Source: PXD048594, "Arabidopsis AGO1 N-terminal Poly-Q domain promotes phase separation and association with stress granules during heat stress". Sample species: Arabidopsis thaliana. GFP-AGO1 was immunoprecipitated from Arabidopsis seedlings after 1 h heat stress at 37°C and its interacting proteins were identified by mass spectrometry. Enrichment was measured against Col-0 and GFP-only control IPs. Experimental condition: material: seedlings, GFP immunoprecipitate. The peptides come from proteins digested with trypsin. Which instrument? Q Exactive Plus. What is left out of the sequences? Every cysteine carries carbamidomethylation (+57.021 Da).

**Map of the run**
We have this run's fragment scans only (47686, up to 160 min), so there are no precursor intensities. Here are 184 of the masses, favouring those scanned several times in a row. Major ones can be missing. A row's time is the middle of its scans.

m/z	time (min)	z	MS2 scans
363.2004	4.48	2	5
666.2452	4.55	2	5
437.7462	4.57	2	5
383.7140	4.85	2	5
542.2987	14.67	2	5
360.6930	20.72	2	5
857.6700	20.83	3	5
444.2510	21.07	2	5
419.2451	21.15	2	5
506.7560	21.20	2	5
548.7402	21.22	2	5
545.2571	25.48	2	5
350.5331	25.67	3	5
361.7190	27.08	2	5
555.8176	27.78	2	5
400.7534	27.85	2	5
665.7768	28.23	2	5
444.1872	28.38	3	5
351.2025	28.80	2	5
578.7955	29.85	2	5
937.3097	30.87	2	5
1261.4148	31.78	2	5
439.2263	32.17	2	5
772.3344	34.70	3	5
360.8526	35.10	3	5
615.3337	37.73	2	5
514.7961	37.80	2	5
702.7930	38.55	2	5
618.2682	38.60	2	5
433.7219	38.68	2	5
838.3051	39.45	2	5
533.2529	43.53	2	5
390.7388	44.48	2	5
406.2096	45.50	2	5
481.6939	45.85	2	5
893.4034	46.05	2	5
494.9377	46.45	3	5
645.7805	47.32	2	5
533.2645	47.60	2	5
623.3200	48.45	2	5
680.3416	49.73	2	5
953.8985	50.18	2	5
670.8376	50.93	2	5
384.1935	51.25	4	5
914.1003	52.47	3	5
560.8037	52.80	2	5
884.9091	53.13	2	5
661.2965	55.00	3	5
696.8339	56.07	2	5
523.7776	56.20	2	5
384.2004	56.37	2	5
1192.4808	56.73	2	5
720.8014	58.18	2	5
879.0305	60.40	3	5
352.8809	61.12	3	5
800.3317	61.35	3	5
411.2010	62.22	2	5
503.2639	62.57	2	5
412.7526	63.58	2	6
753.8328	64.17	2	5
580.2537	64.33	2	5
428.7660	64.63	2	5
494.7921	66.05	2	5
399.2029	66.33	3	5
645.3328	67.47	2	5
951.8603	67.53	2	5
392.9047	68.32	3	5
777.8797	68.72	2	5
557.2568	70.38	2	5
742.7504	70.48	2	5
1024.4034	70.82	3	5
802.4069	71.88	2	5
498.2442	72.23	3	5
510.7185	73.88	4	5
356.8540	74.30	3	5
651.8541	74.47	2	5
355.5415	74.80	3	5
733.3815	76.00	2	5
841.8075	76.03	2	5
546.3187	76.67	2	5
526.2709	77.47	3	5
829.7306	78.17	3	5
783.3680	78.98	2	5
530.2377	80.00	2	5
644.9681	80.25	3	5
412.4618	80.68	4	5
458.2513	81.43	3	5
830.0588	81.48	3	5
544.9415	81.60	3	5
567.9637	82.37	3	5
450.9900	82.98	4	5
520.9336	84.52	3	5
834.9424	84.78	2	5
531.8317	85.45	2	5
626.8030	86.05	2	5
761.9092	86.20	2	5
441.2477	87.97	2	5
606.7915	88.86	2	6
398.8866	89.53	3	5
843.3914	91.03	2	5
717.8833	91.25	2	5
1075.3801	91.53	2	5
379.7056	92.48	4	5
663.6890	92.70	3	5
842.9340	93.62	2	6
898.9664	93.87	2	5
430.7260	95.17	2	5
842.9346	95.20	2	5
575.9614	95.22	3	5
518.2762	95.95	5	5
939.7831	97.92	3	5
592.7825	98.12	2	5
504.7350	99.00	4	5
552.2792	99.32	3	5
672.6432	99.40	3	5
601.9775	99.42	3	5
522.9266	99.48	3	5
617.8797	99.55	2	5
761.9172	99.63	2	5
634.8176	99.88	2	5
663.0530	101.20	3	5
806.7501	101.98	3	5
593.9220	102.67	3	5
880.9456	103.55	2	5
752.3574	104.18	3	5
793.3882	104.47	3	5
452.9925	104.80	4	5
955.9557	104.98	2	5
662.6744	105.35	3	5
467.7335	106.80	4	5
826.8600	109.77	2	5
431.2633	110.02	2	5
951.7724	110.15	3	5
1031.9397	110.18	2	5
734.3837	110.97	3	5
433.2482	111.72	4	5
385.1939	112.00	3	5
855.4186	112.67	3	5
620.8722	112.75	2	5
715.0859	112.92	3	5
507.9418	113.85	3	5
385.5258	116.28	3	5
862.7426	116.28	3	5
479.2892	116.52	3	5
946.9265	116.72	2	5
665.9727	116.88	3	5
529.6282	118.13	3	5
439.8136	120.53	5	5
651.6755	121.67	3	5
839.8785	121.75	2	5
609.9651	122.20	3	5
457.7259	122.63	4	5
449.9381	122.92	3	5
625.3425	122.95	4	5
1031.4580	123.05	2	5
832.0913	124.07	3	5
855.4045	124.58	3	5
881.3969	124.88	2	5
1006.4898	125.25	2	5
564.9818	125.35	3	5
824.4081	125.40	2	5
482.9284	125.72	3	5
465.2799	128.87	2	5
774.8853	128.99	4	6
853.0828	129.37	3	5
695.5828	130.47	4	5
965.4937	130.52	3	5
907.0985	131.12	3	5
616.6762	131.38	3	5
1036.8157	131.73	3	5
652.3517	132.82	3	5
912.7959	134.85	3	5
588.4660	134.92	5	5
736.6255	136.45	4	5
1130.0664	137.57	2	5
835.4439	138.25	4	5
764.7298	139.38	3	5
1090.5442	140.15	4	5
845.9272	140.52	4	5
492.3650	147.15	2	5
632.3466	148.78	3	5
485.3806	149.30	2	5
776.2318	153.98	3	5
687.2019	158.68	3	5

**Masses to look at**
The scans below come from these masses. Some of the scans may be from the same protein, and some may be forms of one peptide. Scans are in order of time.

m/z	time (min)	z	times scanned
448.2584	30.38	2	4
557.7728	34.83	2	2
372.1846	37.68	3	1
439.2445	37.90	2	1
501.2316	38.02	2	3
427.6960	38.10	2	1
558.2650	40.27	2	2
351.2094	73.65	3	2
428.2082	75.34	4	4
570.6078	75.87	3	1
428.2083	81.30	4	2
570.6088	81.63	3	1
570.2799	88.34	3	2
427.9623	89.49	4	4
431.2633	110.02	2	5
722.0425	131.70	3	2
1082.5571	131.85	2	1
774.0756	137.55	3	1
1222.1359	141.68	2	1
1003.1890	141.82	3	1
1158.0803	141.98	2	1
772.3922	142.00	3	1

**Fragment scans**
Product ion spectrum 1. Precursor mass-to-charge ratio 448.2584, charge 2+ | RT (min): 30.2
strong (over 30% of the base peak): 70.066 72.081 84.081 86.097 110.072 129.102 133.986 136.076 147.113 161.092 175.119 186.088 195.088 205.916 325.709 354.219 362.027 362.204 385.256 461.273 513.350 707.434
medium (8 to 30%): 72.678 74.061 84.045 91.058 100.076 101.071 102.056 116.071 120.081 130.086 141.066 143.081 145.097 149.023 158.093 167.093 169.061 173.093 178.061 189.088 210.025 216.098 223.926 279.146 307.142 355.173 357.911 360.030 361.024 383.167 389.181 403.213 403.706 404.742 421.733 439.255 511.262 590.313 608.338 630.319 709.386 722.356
Shortlist:
* STGHKPLR (very strong, 99%)
From: Protein argonaute 1 (AGO1, O04379)
Ion assignments:
mz,ion
110.07,H immonium
385.26,y3
354.22,y6(2+)
175.12,y1
513.35,y4
325.71,y5(2+)
84.08,K-NH3 immonium
86.10,L/I immonium
70.07,P immonium
707.43,y6
161.09,a2
404.74,y7(2+)
74.06,T immonium
383.17,b4
439.26,parent-H2O(2+)
355.17,a4
189.09,b2
511.26,b5
158.09,y1-NH3
Probably co-isolated: ANTFVSQK, charge 2, m/z 447.74; its peaks: y1 147.11, b2 186.09, y3 362.20, y4 461.27, y5 608.34, y6 709.39

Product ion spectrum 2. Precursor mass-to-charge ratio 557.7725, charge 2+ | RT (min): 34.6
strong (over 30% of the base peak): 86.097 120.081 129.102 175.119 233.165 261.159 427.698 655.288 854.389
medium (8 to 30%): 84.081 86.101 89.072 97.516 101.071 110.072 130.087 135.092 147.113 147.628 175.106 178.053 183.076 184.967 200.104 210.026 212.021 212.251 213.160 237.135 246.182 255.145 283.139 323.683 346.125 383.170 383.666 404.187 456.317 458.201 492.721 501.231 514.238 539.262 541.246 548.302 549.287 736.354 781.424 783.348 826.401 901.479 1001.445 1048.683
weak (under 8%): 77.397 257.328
Shortlist:
* LFAQNHNDR (very strong, 99%)
From: Protein argonaute 1 (AGO1, O04379)
Ion assignments:
mz,ion
854.39,y7
86.10,L/I immonium
120.08,F immonium
233.17,a2
261.16,b2
427.70,y7(2+)
175.12,y1
655.29,y5
501.23,y8(2+)
383.67,y6-NH3(2+)
541.25,y4
1001.45,y8
101.07,Q immonium
783.35,y6
200.10,internal AQ
492.72,y8-NH3(2+)
110.07,H immonium
383.17,y6-H2O(2+)
404.19,y3

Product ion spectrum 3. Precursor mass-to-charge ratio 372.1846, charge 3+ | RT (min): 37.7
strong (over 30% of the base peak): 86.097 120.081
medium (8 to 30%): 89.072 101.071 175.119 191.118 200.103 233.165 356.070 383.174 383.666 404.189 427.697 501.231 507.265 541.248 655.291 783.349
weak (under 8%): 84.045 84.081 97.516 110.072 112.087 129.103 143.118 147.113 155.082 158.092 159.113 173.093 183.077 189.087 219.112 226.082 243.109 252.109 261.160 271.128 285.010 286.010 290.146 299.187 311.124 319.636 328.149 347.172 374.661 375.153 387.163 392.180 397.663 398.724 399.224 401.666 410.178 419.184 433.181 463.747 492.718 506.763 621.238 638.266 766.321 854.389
Same neutral mass as scan 2, at another charge, but 3 min later. Shared peaks include that scan's y1, y3, y4, y5, y6, y7, y7(2+) and y8(2+).
Shortlist:
* LFAQNHNDR (very strong, 99%)
From: Protein argonaute 1 (AGO1, O04379)
Ion assignments:
mz,ion
86.10,L/I immonium
120.08,F immonium
655.29,y5
427.70,y7(2+)
233.17,a2
175.12,y1
541.25,y4
383.67,y6-NH3(2+)
404.19,y3
501.23,y8(2+)
191.12,internal FA-CO
101.07,Q immonium
200.10,internal AQ
783.35,y6
383.17,y6-H2O(2+)
419.18,y7-NH3(2+)
328.15,y5(2+)
638.27,y5-NH3
766.32,y6-NH3
271.13,y4(2+)
84.05,Q-NH3 immonium
392.18,y6(2+)
219.11,internal FA
492.72,y8-NH3(2+)
110.07,H immonium
290.15,y2
261.16,b2
112.09,R-NH3 immonium
854.39,y7
347.17,internal FAQ
319.64,y5-NH3(2+)
252.11,internal NH
387.16,y3-NH3
243.11,internal QN
158.09,y1-NH3

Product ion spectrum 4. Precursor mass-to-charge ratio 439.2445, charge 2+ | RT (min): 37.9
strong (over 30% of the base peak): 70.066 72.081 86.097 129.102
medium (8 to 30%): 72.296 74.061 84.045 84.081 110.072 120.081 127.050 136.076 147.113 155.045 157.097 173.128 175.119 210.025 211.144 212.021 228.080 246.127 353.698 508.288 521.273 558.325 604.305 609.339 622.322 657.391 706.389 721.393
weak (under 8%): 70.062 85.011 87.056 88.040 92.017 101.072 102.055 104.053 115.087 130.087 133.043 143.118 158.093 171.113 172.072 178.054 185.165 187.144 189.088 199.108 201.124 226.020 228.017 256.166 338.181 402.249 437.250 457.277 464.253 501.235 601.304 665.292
Shortlist:
* GVVTGGM[Oxidation]IK (very strong, 99%)
From: Protein argonaute 1 (AGO1, O04379)
Ion assignments:
mz,ion
72.08,V immonium
129.10,a2
86.10,L/I immonium
84.08,K-NH3 immonium
622.32,y6
521.27,y5
157.10,b2
558.33,y6-CH4SO
147.11,y1
173.13,internal VT-CO
74.06,T immonium
657.39,y7-CH4SO
721.39,y7
130.09,y1-NH3
457.28,y5-CH4SO
201.12,internal VT
256.17,b3
464.25,y4
104.05,M immonium

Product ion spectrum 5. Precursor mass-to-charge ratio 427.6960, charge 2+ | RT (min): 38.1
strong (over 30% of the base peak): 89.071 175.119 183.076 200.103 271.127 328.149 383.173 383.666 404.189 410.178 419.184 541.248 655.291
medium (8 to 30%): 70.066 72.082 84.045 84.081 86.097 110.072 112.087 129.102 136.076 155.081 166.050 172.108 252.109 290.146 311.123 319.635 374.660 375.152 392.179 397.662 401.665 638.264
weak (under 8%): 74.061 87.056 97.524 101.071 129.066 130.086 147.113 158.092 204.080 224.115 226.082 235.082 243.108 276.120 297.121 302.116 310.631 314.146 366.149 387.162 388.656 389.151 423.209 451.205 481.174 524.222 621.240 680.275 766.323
Compared with scan 2, this peptide measures about 260.15 Da lighter. Shared peaks include scan 2's y1, y3, y4 and y5.
Shortlist:
* AQNHNDR (very strong, 99%)
From: Protein argonaute 1 (AGO1, O04379)
Ion assignments:
mz,ion
655.29,y5
175.12,y1
200.10,b2
383.67,y6-NH3(2+)
541.25,y4
183.08,b2-NH3
404.19,y3
271.13,y4(2+)
383.17,y6-H2O(2+)
328.15,y5(2+)
419.18,parent-NH3(2+)
638.26,y5-NH3
110.07,H immonium
319.64,y5-NH3(2+)
252.11,internal NH
290.15,y2
112.09,R-NH3 immonium
84.05,Q-NH3 immonium
172.11,a2
392.18,y6(2+)
387.16,y3-NH3
101.07,Q immonium
224.12,internal NH-CO
423.21,a4
87.06,N immonium
766.32,y6-NH3
314.15,b3
524.22,y4-NH3
297.12,b3-NH3
158.09,y1-NH3
366.15,internal NHN
680.28,b6
243.11,internal QN
451.21,b4

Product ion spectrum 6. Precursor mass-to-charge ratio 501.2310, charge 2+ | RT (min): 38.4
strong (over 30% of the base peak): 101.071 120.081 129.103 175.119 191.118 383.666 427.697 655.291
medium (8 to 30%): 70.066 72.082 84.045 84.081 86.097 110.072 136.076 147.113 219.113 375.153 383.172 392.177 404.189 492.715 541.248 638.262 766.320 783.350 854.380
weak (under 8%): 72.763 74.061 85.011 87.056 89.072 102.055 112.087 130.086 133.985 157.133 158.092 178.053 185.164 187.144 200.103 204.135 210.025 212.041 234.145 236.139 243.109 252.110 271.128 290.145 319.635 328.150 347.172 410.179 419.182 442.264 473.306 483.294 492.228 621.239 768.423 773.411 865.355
Relative to scan 2, the neutral mass is about 113.08 Da lighter. The peaks in common include scan 2's y1, y3, y4, y5, y6, y7 and y7(2+).
Shortlist:
* FAQNHNDR (very strong, 99%)
From: Protein argonaute 1 (AGO1, O04379)
Ion assignments:
mz,ion
120.08,F immonium
101.07,Q immonium
655.29,y5
191.12,a2
427.70,y7(2+)
383.67,y6-NH3(2+)
175.12,y1
541.25,y4
783.35,y6
404.19,y3
383.17,y6-H2O(2+)
219.11,b2
84.05,Q-NH3 immonium
766.32,y6-NH3
492.72,parent-NH3(2+)
854.38,y7
110.07,H immonium
638.26,y5-NH3
392.18,y6(2+)
419.18,y7-NH3(2+)
271.13,y4(2+)
112.09,R-NH3 immonium
200.10,internal AQ
290.15,y2
243.11,internal QN
87.06,N immonium
347.17,b3
319.64,y5-NH3(2+)
328.15,y5(2+)
492.23,parent-H2O(2+)
252.11,internal NH
158.09,y1-NH3

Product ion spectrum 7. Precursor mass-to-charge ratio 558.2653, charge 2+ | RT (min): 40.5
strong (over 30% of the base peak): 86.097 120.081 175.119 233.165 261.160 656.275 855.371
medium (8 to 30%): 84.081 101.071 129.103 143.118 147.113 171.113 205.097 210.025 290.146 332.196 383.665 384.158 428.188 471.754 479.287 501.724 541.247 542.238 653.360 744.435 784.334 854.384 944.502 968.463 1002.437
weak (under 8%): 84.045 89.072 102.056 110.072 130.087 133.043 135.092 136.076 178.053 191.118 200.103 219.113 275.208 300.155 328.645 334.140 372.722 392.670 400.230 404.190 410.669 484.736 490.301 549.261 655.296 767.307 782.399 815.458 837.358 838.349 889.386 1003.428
Against scan 3, this peptide measures about 0.98 Da heavier. The peaks in common include scan 3's b2, y1, y2, y3 and y4. Moved by the same mass, divided by the ion's charge: that scan's y5 to 656.28, y5(2+) to 328.65, y6 to 784.33, y6(2+) to 392.67, y7 to 855.37.
Shortlist:
* LFAQN[Deamidated]HNDR (very strong, 98%)
From: Protein argonaute 1 (AGO1, O04379)
Ion assignments:
mz,ion
120.08,F immonium
233.17,a2
86.10,L/I immonium
855.37,y7
261.16,b2
656.28,y5
175.12,y1
541.25,y4
501.72,y8(2+)
784.33,y6
428.19,y7(2+)
101.07,Q immonium
384.16,y6-NH3(2+)
290.15,y2
383.67,y6-H2O(2+)
332.20,b3
1002.44,y8
404.19,y3
549.26,parent-H2O(2+)
200.10,internal AQ
84.05,Q-NH3 immonium
838.35,y7-NH3
767.31,y6-NH3
392.67,y6(2+)
219.11,internal FA
191.12,internal FA-CO
837.36,y7-H2O
328.65,y5(2+)
110.07,H immonium

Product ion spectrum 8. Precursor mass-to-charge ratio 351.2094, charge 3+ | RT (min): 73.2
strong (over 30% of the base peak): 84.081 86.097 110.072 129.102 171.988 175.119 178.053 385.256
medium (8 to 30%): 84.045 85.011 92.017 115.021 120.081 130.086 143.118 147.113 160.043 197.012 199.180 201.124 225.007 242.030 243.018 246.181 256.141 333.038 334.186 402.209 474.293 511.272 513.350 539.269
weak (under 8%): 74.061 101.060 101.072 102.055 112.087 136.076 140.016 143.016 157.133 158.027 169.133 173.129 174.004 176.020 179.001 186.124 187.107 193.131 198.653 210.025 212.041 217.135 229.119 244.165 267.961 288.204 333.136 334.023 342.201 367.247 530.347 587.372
Compared with scan 1, the neutral mass is about 156.10 Da heavier. Recurring here: scan 1's y1, y3 and y4. Shifted by that mass: scan 1's b4 to 539.27 (b5 here).
Shortlist:
* RSTGHKPLR (strong, 95%)
From: Protein argonaute 1 (AGO1, O04379)
Ion assignments:
mz,ion
86.10,L/I immonium
385.26,y3
84.08,K-NH3 immonium
110.07,H immonium
175.12,y1
334.19,b6(2+)
402.21,b4
539.27,b5
511.27,a5
513.35,y4
288.20,y2
112.09,R-NH3 immonium
367.25,y3-H2O
74.06,T immonium
193.13,y3(2+)

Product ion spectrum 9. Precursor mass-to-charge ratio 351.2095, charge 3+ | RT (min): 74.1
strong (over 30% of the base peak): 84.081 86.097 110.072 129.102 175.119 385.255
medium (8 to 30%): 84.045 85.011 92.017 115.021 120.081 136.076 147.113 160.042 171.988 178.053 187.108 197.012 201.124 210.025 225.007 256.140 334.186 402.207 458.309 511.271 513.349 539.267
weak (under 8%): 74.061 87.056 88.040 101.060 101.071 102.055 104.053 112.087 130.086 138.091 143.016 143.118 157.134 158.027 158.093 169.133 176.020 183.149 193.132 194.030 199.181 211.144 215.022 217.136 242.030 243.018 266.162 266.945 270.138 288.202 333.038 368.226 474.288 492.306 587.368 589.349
The same precursor as scan 8. The peaks in common include that scan's b4, b5, b6(2+), y1, y2, y3, y3(2+) and y4.
Shortlist:
* RSTGHKPLR (very strong, 99%)
From: Protein argonaute 1 (AGO1, O04379)
Ion assignments:
mz,ion
86.10,L/I immonium
385.26,y3
84.08,K-NH3 immonium
110.07,H immonium
175.12,y1
334.19,b6(2+)
402.21,b4
539.27,b5
511.27,a5
513.35,y4
74.06,T immonium
288.20,y2
112.09,R-NH3 immonium
193.13,y3(2+)
368.23,y3-NH3
158.09,y1-NH3
270.14,b5(2+)

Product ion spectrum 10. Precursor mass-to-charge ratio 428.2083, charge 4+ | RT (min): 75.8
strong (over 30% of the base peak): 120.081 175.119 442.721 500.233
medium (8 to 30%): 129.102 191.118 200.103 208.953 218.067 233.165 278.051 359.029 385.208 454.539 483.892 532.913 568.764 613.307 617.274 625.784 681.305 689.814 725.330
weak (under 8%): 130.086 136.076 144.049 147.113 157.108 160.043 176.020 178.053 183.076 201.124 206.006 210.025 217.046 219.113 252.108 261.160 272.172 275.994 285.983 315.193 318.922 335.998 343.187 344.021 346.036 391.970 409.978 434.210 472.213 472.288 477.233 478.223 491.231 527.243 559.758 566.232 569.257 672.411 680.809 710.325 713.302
Against scan 7, the neutral mass is about 594.29 Da heavier. Recurring here: scan 7's b2 and y1. Moved by the same mass, divided by the ion's charge: scan 7's y5(2+) to 625.78 (y10(2+) here), y6(2+) to 689.81 (y11(2+) here), y7(2+) to 725.33 (y12(2+) here).
Shortlist:
* LFAQNHN[Deamidated]DRHSVDR (very strong, 99%)
From: Protein argonaute 1 (AGO1, O04379)
Ion assignments:
mz,ion
120.08,F immonium
442.72,y7(2+)
500.23,y8(2+)
175.12,y1
233.17,a2
625.78,y10(2+)
191.12,internal FA-CO
568.76,y9(2+)
385.21,y6(2+)
200.10,internal AQ
532.91,y13(3+)
681.31,y11-NH3(2+)
483.89,y12(3+)
617.27,y10-NH3(2+)
689.81,y11(2+)
613.31,y5
725.33,y12(2+)
219.11,internal FA
261.16,b2
680.81,y11-H2O(2+)
491.23,y8-H2O(2+)
157.11,y1-H2O
252.11,internal NH
559.76,y9-H2O(2+)
434.21,y7-NH3(2+)

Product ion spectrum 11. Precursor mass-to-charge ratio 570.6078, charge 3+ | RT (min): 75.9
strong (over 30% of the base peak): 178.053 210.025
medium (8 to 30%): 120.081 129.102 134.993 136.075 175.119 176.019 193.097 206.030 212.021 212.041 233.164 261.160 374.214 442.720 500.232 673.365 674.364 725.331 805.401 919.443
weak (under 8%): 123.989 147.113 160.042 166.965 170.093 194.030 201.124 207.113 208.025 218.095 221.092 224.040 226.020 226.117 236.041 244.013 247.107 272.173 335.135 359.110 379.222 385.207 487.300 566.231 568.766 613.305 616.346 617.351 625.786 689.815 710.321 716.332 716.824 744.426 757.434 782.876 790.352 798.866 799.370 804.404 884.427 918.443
Same neutral mass as scan 10, in a different charge state and at about the same time. The peaks in common include that scan's y5, y6(2+), y7(2+), y8(2+), y9(2+), y10(2+), y11(2+) and y12(2+).
Shortlist:
* LFAQNHN[Deamidated]DRHSVDR (very strong, 99%)
From: Protein argonaute 1 (AGO1, O04379)
Ion assignments:
mz,ion
725.33,y12(2+)
120.08,F immonium
233.16,a2
442.72,y7(2+)
175.12,y1
500.23,y8(2+)
261.16,b2
716.82,y12-NH3(2+)
799.37,y13(2+) 13C
385.21,y6(2+)
689.82,y11(2+)
798.87,y13(2+)
568.77,y9(2+)
790.35,y13-NH3(2+)
613.31,y5
625.79,y10(2+)
884.43,y7
716.33,y12-H2O(2+)

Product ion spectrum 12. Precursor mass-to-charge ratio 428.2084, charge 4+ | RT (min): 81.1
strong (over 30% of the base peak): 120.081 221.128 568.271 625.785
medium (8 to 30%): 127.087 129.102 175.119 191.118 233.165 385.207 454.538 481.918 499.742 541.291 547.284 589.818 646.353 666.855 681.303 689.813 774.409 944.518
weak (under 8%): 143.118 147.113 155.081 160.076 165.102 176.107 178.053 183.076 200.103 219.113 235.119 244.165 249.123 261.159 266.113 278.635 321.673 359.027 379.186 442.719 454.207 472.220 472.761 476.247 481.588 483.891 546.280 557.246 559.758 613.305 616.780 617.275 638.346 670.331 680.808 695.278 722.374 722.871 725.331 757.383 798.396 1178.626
The same precursor as scan 10, but 5 min later. A modification may sit on another residue here, which would move the fragments between the two sites. The peaks in common include that scan's y1, y5, y6(2+), y7(2+), y10(2+), y11(2+), y12(2+) and y12(3+).
Shortlist:
* LFAQN[Deamidated]HNDRHSVDR (very strong, 98%)
From: Protein argonaute 1 (AGO1, O04379)
Ion assignments:
mz,ion
120.08,F immonium
568.27,y9(2+)
625.79,y10(2+)
175.12,y1
233.17,a2
191.12,internal FA-CO
689.81,y11(2+)
681.30,y11-NH3(2+)
499.74,y8(2+)
385.21,y6(2+)
617.28,y10-NH3(2+)
379.19,y9(3+)
725.33,y12(2+)
200.10,internal AQ
616.78,y10-H2O(2+)
219.11,internal FA
483.89,y12(3+)
476.25,y4
559.76,y9-NH3(2+)
680.81,y11-H2O(2+)
442.72,y7(2+)
613.31,y5
261.16,b2

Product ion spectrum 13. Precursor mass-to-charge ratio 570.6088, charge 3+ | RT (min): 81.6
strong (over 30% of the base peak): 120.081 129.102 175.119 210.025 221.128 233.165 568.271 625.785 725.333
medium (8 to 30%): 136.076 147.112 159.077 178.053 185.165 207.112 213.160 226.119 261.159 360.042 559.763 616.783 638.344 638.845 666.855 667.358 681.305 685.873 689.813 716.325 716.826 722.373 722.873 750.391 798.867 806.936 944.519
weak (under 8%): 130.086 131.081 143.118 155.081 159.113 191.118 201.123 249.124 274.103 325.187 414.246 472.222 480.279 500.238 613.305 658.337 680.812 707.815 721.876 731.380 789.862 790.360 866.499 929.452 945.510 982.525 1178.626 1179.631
Same neutral mass as scan 12, in a different charge state. The peaks in common include scan 12's b2, y1, y5, y9(2+), y10(2+), y11(2+) and y12(2+).
Shortlist:
* LFAQN[Deamidated]HNDRHSVDR (strong, 95%)
From: Protein argonaute 1 (AGO1, O04379)
Ion assignments:
mz,ion
120.08,F immonium
568.27,y9(2+)
233.17,a2
725.33,y12(2+)
625.79,y10(2+)
175.12,y1
261.16,b2
798.87,y13(2+)
716.83,y12-NH3(2+)
689.81,y11(2+)
681.31,y11-NH3(2+)
716.33,y12-H2O(2+)
616.78,y10-H2O(2+)
559.76,y9-NH3(2+)
613.31,y5
790.36,y13-NH3(2+)
680.81,y11-H2O(2+)
789.86,y13-H2O(2+)

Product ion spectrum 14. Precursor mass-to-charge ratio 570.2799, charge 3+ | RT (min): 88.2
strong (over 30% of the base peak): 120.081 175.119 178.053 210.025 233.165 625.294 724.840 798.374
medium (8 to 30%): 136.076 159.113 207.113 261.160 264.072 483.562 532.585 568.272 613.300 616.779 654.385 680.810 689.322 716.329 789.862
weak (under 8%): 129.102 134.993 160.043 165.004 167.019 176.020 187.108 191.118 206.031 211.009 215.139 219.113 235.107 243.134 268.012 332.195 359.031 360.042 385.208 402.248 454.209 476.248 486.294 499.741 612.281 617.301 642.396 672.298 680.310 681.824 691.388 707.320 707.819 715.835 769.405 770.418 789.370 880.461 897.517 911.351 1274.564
Against scan 11, the neutral mass is about 0.98 Da lighter. The peaks in common include that scan's b2, y1, y5 and y6(2+). Shifted by that mass, divided by the ion's charge: scan 11's y8(2+) to 499.74, y9(2+) to 568.27, y10(2+) to 625.29, y11(2+) to 689.32, y12(2+) to 724.84.
Shortlist:
* LFAQNHNDRHSVDR (very strong, 99%)
From: Protein argonaute 1 (AGO1, O04379)
Ion assignments:
mz,ion
724.84,y12(2+)
120.08,F immonium
233.17,a2
175.12,y1
798.37,y13(2+)
625.29,y10(2+)
689.32,y11(2+)
261.16,b2
716.33,y12-NH3(2+)
568.27,y9(2+)
483.56,y12(3+)
532.59,y13(3+)
680.81,y11-NH3(2+)
159.11,internal SV-CO
613.30,y5
789.86,y13-NH3(2+)
616.78,y10-NH3(2+)
715.84,y12-H2O(2+)
385.21,y6(2+)
499.74,y8(2+)
680.31,y11-H2O(2+)
617.30,b10(2+)
191.12,internal FA-CO
219.11,internal FA
332.20,b3
476.25,y4
187.11,internal SV
769.41,y6
789.37,y13-H2O(2+)

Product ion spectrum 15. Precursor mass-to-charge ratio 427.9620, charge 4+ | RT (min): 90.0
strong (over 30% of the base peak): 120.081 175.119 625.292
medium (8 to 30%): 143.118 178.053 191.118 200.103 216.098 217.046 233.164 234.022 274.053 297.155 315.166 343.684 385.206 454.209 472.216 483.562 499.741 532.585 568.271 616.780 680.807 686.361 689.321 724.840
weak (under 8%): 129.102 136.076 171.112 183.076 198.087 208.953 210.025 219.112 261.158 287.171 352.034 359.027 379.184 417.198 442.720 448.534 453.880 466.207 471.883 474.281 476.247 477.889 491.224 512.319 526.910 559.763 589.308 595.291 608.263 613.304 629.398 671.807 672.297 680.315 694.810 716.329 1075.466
The same neutral mass as scan 14, at another charge, but 2 min later. Recurring here: scan 14's y6(2+), y8(2+), y9(2+), y10(2+), y11(2+), y12(2+), y12(3+) and y13(3+).
Shortlist:
* LFAQNHNDRHSVDR (very strong, 99%)
From: Protein argonaute 1 (AGO1, O04379)
Ion assignments:
mz,ion
120.08,F immonium
625.29,y10(2+)
175.12,y1
233.16,a2
483.56,y12(3+)
568.27,y9(2+)
689.32,y11(2+)
191.12,internal FA-CO
499.74,y8(2+)
680.81,y11-NH3(2+)
724.84,y12(2+)
532.59,y13(3+)
616.78,y10-NH3(2+)
385.21,y6(2+)
200.10,internal AQ
613.30,y5
219.11,internal FA
442.72,y7(2+)
476.25,y4
680.32,y11-H2O(2+)
716.33,y12-NH3(2+)
261.16,b2
417.20,y10(3+)
379.18,y9(3+)
491.22,y8-NH3(2+)
595.29,y5-H2O
559.76,y9-NH3(2+)

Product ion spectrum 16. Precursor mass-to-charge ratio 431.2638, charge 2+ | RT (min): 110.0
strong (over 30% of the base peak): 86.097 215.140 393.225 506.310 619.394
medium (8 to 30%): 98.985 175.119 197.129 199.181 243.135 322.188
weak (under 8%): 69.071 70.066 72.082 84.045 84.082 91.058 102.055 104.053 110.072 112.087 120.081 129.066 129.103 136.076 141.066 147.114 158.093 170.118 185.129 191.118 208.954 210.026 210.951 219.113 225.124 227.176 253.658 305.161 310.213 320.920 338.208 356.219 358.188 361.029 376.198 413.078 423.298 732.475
Shortlist:
* ELLIAFR (very strong, 99%)
From: Protein argonaute 1 (AGO1, O04379) (or a close relative)
Ion assignments:
mz,ion
86.10,L/I immonium
393.23,y3
506.31,y4
215.14,a2
619.39,y5
243.14,b2
175.12,y1
199.18,internal LL-CO
322.19,y2
225.12,b2-H2O
338.21,b3-H2O
120.08,F immonium
102.06,a1
227.18,internal LL
305.16,y2-NH3
84.05,E-H2O immonium
376.20,y3-NH3
158.09,y1-NH3
356.22,b3
191.12,internal AF-CO
219.11,internal AF
253.66,y4(2+)
732.48,y6
185.13,internal IA
112.09,R-NH3 immonium

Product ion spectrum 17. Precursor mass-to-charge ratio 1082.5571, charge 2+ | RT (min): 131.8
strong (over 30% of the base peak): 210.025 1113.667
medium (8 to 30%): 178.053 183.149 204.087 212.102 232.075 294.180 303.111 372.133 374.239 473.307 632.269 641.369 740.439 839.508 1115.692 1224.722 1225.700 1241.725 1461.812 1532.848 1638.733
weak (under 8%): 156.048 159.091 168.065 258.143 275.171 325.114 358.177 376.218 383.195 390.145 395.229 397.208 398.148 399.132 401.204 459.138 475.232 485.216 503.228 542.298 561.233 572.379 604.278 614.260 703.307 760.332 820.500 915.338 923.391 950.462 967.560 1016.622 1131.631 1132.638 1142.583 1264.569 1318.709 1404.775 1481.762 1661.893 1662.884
Shortlist:
* ACASLEAGYQPPVTFVVVQK (very strong, 99%)
From: Protein argonaute 1 (AGO1, O04379)
Ion assignments:
mz,ion
1113.67,y10
1461.81,y13
1532.85,y14
641.37,internal PPVTFV
232.08,b2
372.13,b4-H2O
303.11,b3
374.24,y3
1241.73,y11
294.18,internal PPV
632.27,b6
473.31,y4
401.20,internal ASLE
1662.88,y15 13C
760.33,b8
614.26,b6-H2O
703.31,b7
1404.78,y12
923.39,b9
275.17,y2
1016.62,y9
475.23,a5
485.22,b5-H2O
1661.89,y15
390.15,b4
258.14,y2-NH3
572.38,y5
395.23,internal PPVT
542.30,internal PPVTF
820.50,y7
503.23,b5
604.28,a6

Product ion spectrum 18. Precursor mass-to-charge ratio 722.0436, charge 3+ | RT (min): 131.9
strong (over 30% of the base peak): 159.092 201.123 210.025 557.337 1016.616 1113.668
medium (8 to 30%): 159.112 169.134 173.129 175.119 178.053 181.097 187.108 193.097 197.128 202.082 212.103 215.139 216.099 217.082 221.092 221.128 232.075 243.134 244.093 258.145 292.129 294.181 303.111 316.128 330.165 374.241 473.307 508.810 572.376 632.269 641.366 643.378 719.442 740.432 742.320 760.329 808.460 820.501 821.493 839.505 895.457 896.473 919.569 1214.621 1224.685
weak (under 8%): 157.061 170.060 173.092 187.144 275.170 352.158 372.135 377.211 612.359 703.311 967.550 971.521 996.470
The same neutral mass as scan 17, in a different charge state and at about the same time. The peaks in common include that scan's b8, y2, y3, y4, y5, y7, y9 and y10.
Shortlist:
* ACASLEAGYQPPVTFVVVQK (very strong, 99%)
From: Protein argonaute 1 (AGO1, O04379)
Ion assignments:
mz,ion
1113.67,y10
557.34,y10(2+)
1016.62,y9
201.12,internal SL
760.33,b8
232.08,b2
820.50,y7
173.13,internal SL-CO
243.13,internal LE
641.37,internal PPVTFV
292.13,internal YQ
215.14,internal LE-CO
294.18,internal PPV
193.10,internal GY-CO
473.31,y4
374.24,y3
1224.69,y11-NH3
169.13,internal PV-CO
632.27,b6
258.15,y2-NH3
742.32,b8-H2O
572.38,y5
643.38,internal PVTFVV
330.17,internal SLE
197.13,internal PV
508.81,y9(2+)
303.11,b3
719.44,y6
221.09,internal GY
919.57,y8
372.14,b4-H2O
612.36,y11-H2O(2+)
275.17,y2
703.31,b7

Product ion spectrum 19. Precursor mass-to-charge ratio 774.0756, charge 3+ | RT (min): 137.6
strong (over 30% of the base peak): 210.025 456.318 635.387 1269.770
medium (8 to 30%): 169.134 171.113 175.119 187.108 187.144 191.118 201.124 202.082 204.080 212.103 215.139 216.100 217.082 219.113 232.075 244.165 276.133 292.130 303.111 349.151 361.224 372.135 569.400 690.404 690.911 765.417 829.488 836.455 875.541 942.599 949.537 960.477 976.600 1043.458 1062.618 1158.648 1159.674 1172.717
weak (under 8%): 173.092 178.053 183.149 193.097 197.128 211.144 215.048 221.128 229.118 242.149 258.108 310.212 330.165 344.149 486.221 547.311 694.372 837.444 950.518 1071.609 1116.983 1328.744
Relative to scan 18, the neutral mass is about 156.10 Da heavier. Recurring here: that scan's b2 and b3. Shifted by that mass, divided by the ion's charge: that scan's y6 to 875.54 (y7 here), y7 to 976.60 (y8 here), y9 to 1172.72 (y10 here), y10 to 1269.77 (y11 here), y10(2+) to 635.39 (y11(2+) here).
Shortlist:
* ACASLEAGYQPPVTFVVVQKR (strong, 90%)
From: Protein argonaute 1 (AGO1, O04379)
Ion assignments:
mz,ion
635.39,y11(2+)
1269.77,y11
836.46,y15-NH3(2+)
232.08,b2
1172.72,y10
175.12,y1
303.11,b3
976.60,y8
292.13,internal AGY
690.91,y12-NH3(2+)
875.54,y7
204.08,a2
349.15,internal GYQ
690.40,y12-H2O(2+)
372.14,b4-H2O
258.11,internal EAG
330.17,internal SLE

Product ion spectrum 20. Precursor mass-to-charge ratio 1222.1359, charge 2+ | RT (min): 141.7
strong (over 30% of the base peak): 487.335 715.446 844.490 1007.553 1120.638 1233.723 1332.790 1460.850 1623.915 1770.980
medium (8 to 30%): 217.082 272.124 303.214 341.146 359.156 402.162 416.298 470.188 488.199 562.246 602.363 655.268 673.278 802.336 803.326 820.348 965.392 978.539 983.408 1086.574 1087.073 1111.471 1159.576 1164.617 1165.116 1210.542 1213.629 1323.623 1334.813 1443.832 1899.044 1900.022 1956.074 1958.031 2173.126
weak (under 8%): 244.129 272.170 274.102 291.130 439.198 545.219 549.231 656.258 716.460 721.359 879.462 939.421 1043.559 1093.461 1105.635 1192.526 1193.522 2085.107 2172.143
Shortlist:
* DGVSEGQFYQVLLYELDAIRK (strong, 90%)
From: Protein argonaute 1 (AGO1, O04379) (or a close relative)
Ion assignments:
mz,ion
1233.72,y10
1007.55,y8
1120.64,y9
1623.92,y13
1332.79,y11
1770.98,y14
1460.85,y12
844.49,y7
487.34,y4
715.45,y6
820.35,b8
1956.07,y16
602.36,y5
1087.07,y18(2+) 13C
303.21,y2
1210.54,b11
673.28,b7
1165.12,y20(2+) 13C
272.12,b3
1111.47,b10
1086.57,y18(2+)
470.19,b5-H2O
983.41,b9
802.34,b8-H2O
402.16,internal SEGQ
217.08,internal SE
1443.83,y12-NH3
341.15,b4-H2O
978.54,y16(2+)
359.16,b4
1899.04,y15
488.20,b5
1323.62,b12
1164.62,y20(2+)
655.27,b7-H2O
416.30,y3
803.33,b8-NH3
244.13,a3
1193.52,b11-NH3
545.22,b6
274.10,internal SEG
1192.53,b11-H2O
2172.14,y18
439.20,internal QFY
656.26,b7-NH3
1093.46,b10-H2O
2085.11,y17

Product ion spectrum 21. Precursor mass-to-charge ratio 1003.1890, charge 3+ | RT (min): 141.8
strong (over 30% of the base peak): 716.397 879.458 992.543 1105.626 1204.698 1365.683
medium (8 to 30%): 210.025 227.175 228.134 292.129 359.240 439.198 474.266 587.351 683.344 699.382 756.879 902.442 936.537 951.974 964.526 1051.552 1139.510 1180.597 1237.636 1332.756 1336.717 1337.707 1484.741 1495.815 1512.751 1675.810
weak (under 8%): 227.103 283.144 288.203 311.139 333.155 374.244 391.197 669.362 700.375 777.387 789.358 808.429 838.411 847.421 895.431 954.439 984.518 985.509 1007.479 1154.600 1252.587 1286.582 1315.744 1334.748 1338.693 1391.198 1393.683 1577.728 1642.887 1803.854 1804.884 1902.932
Shortlist:
* IIFYRDGVSEGQFYQVLLYELDAIR (very strong, 99%)
From: Protein argonaute 1 (AGO1, O04379) (or a close relative)
Ion assignments:
mz,ion
879.46,y7
1105.63,y9
992.54,y8
1204.70,y10
1365.68,b12
716.40,y6
1332.76,y11
964.53,b8
587.35,y5
359.24,y3
1512.75,b13
227.18,b2
1495.82,y12
474.27,y4
1180.60,b10
951.97,b16(2+)
292.13,internal YQ
1675.81,b14
756.88,b13(2+)
683.34,b12(2+)
902.44,b15(2+)
1051.55,b9
439.20,internal QFY
228.13,internal QV
936.54,a8
311.14,internal FY
1642.89,y13
283.14,internal FY-CO
1391.20,y23(2+)
838.41,b14(2+)
374.24,b3
288.20,y2
1902.93,b16
391.20,internal YQV
333.16,internal GQF
808.43,b6

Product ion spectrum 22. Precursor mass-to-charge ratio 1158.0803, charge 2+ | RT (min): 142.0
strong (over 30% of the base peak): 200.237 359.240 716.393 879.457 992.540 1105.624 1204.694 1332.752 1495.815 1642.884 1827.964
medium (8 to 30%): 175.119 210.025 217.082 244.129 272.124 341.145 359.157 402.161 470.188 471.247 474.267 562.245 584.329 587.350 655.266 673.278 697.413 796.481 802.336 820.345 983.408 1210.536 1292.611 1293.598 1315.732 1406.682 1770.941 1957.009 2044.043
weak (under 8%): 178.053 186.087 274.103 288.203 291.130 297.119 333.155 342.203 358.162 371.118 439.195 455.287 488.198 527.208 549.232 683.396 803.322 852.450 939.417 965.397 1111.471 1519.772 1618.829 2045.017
Compared with scan 20, the neutral mass is about 128.11 Da lighter. The peaks in common include that scan's b3, b4, b5, b7, b8, b9, b10 and b11. Moved by the same mass: that scan's y7 to 716.39 (y6 here), y8 to 879.46 (y7 here), y9 to 992.54 (y8 here), y10 to 1105.62 (y9 here), y11 to 1204.69 (y10 here).
Shortlist:
* DGVSEGQFYQVLLYELDAIR (very strong, 99%)
From: Protein argonaute 1 (AGO1, O04379) (or a close relative)
Ion assignments:
mz,ion
1105.62,y9
1495.82,y12
879.46,y7
1642.88,y13
1332.75,y11
992.54,y8
1204.69,y10
716.39,y6
1827.96,y15
359.24,y3
587.35,y5
175.12,y1
474.27,y4
272.12,b3
820.35,b8
1770.94,y14
217.08,internal SE
402.16,internal SEGQ
470.19,b5-H2O
673.28,b7
1315.73,y11-NH3
341.15,b4-H2O
2044.04,y17
1210.54,b11
359.16,b4
802.34,b8-H2O
244.13,a3
655.27,b7-H2O
983.41,b9
1957.01,y16
1111.47,b10
186.09,internal GQ
274.10,internal SEG
527.21,b6-H2O
333.16,internal GQF
488.20,b5
439.20,internal QFY
965.40,b9-H2O
288.20,y2
803.32,b8-NH3
358.16,internal ELD

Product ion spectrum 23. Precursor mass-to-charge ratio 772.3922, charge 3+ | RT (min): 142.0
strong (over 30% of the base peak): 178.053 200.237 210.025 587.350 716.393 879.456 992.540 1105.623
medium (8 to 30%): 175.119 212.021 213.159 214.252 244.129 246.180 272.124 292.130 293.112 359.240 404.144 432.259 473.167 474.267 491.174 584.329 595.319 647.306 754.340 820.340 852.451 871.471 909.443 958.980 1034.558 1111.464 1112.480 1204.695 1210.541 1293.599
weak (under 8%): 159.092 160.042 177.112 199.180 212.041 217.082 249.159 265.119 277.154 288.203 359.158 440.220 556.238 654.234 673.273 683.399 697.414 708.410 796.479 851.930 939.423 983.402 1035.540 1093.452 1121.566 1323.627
Same neutral mass as scan 22, in a different charge state and at about the same time. Recurring here: scan 22's y3, y4, y5, y6, y7, y8, y9 and y10.
Shortlist:
* DGVSEGQFYQVLLYELDAIR (very strong, 99%)
From: Protein argonaute 1 (AGO1, O04379) (or a close relative)
Ion assignments:
mz,ion
879.46,y7
992.54,y8
716.39,y6
587.35,y5
1105.62,y9
359.24,y3
1210.54,b11
1111.46,b10
474.27,y4
175.12,y1
272.12,b3
1204.70,y10
293.11,internal YE
820.34,b8
244.13,a3
292.13,internal YQ
213.16,internal VL
249.16,internal LY-CO
673.27,b7
1093.45,b10-H2O
983.40,b9
277.15,internal LY
359.16,b4
288.20,y2
217.08,internal SE
1323.63,b12
265.12,internal YE-CO

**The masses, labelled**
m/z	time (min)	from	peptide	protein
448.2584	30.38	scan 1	STGHKPLR	AGO1
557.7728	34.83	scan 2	LFAQNHNDR	AGO1
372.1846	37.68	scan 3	LFAQNHNDR	AGO1
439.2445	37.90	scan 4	GVVTGGM[Oxidation]IK	AGO1
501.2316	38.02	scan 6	FAQNHNDR	AGO1
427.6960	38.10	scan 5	AQNHNDR	AGO1
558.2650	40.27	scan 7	LFAQN[Deamidated]HNDR	AGO1
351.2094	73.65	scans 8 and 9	RSTGHKPLR	AGO1
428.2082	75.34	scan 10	LFAQNHN[Deamidated]DRHSVDR	AGO1
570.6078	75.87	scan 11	LFAQNHN[Deamidated]DRHSVDR	AGO1
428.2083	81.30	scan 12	LFAQN[Deamidated]HNDRHSVDR	AGO1
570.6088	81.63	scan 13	LFAQN[Deamidated]HNDRHSVDR	AGO1
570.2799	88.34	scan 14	LFAQNHNDRHSVDR	AGO1
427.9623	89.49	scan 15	LFAQNHNDRHSVDR	AGO1
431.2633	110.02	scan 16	ELLIAFR	AGO1 (or a close relative)
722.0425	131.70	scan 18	ACASLEAGYQPPVTFVVVQK	AGO1
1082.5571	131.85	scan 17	ACASLEAGYQPPVTFVVVQK	AGO1
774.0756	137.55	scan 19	ACASLEAGYQPPVTFVVVQKR	AGO1
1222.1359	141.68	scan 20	DGVSEGQFYQVLLYELDAIRK	AGO1 (or a close relative)
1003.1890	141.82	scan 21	IIFYRDGVSEGQFYQVLLYELDAIR	AGO1 (or a close relative)
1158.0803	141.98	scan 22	DGVSEGQFYQVLLYELDAIR	AGO1 (or a close relative)
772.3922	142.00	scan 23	DGVSEGQFYQVLLYELDAIR	AGO1 (or a close relative)

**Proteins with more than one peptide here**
- Scans 1, 2, 3, 4, 5, 6, 7, 8, 9, 10, 11, 12, 13, 14, 15, 16, 17, 18, 19, 20, 21, 22 and 23: 13 peptides of Protein argonaute 1 (AGO1, O04379). These scans cover residues 816-887 and 892-905 of its 1048 residues. 4 of the peptides could also come from a close relative.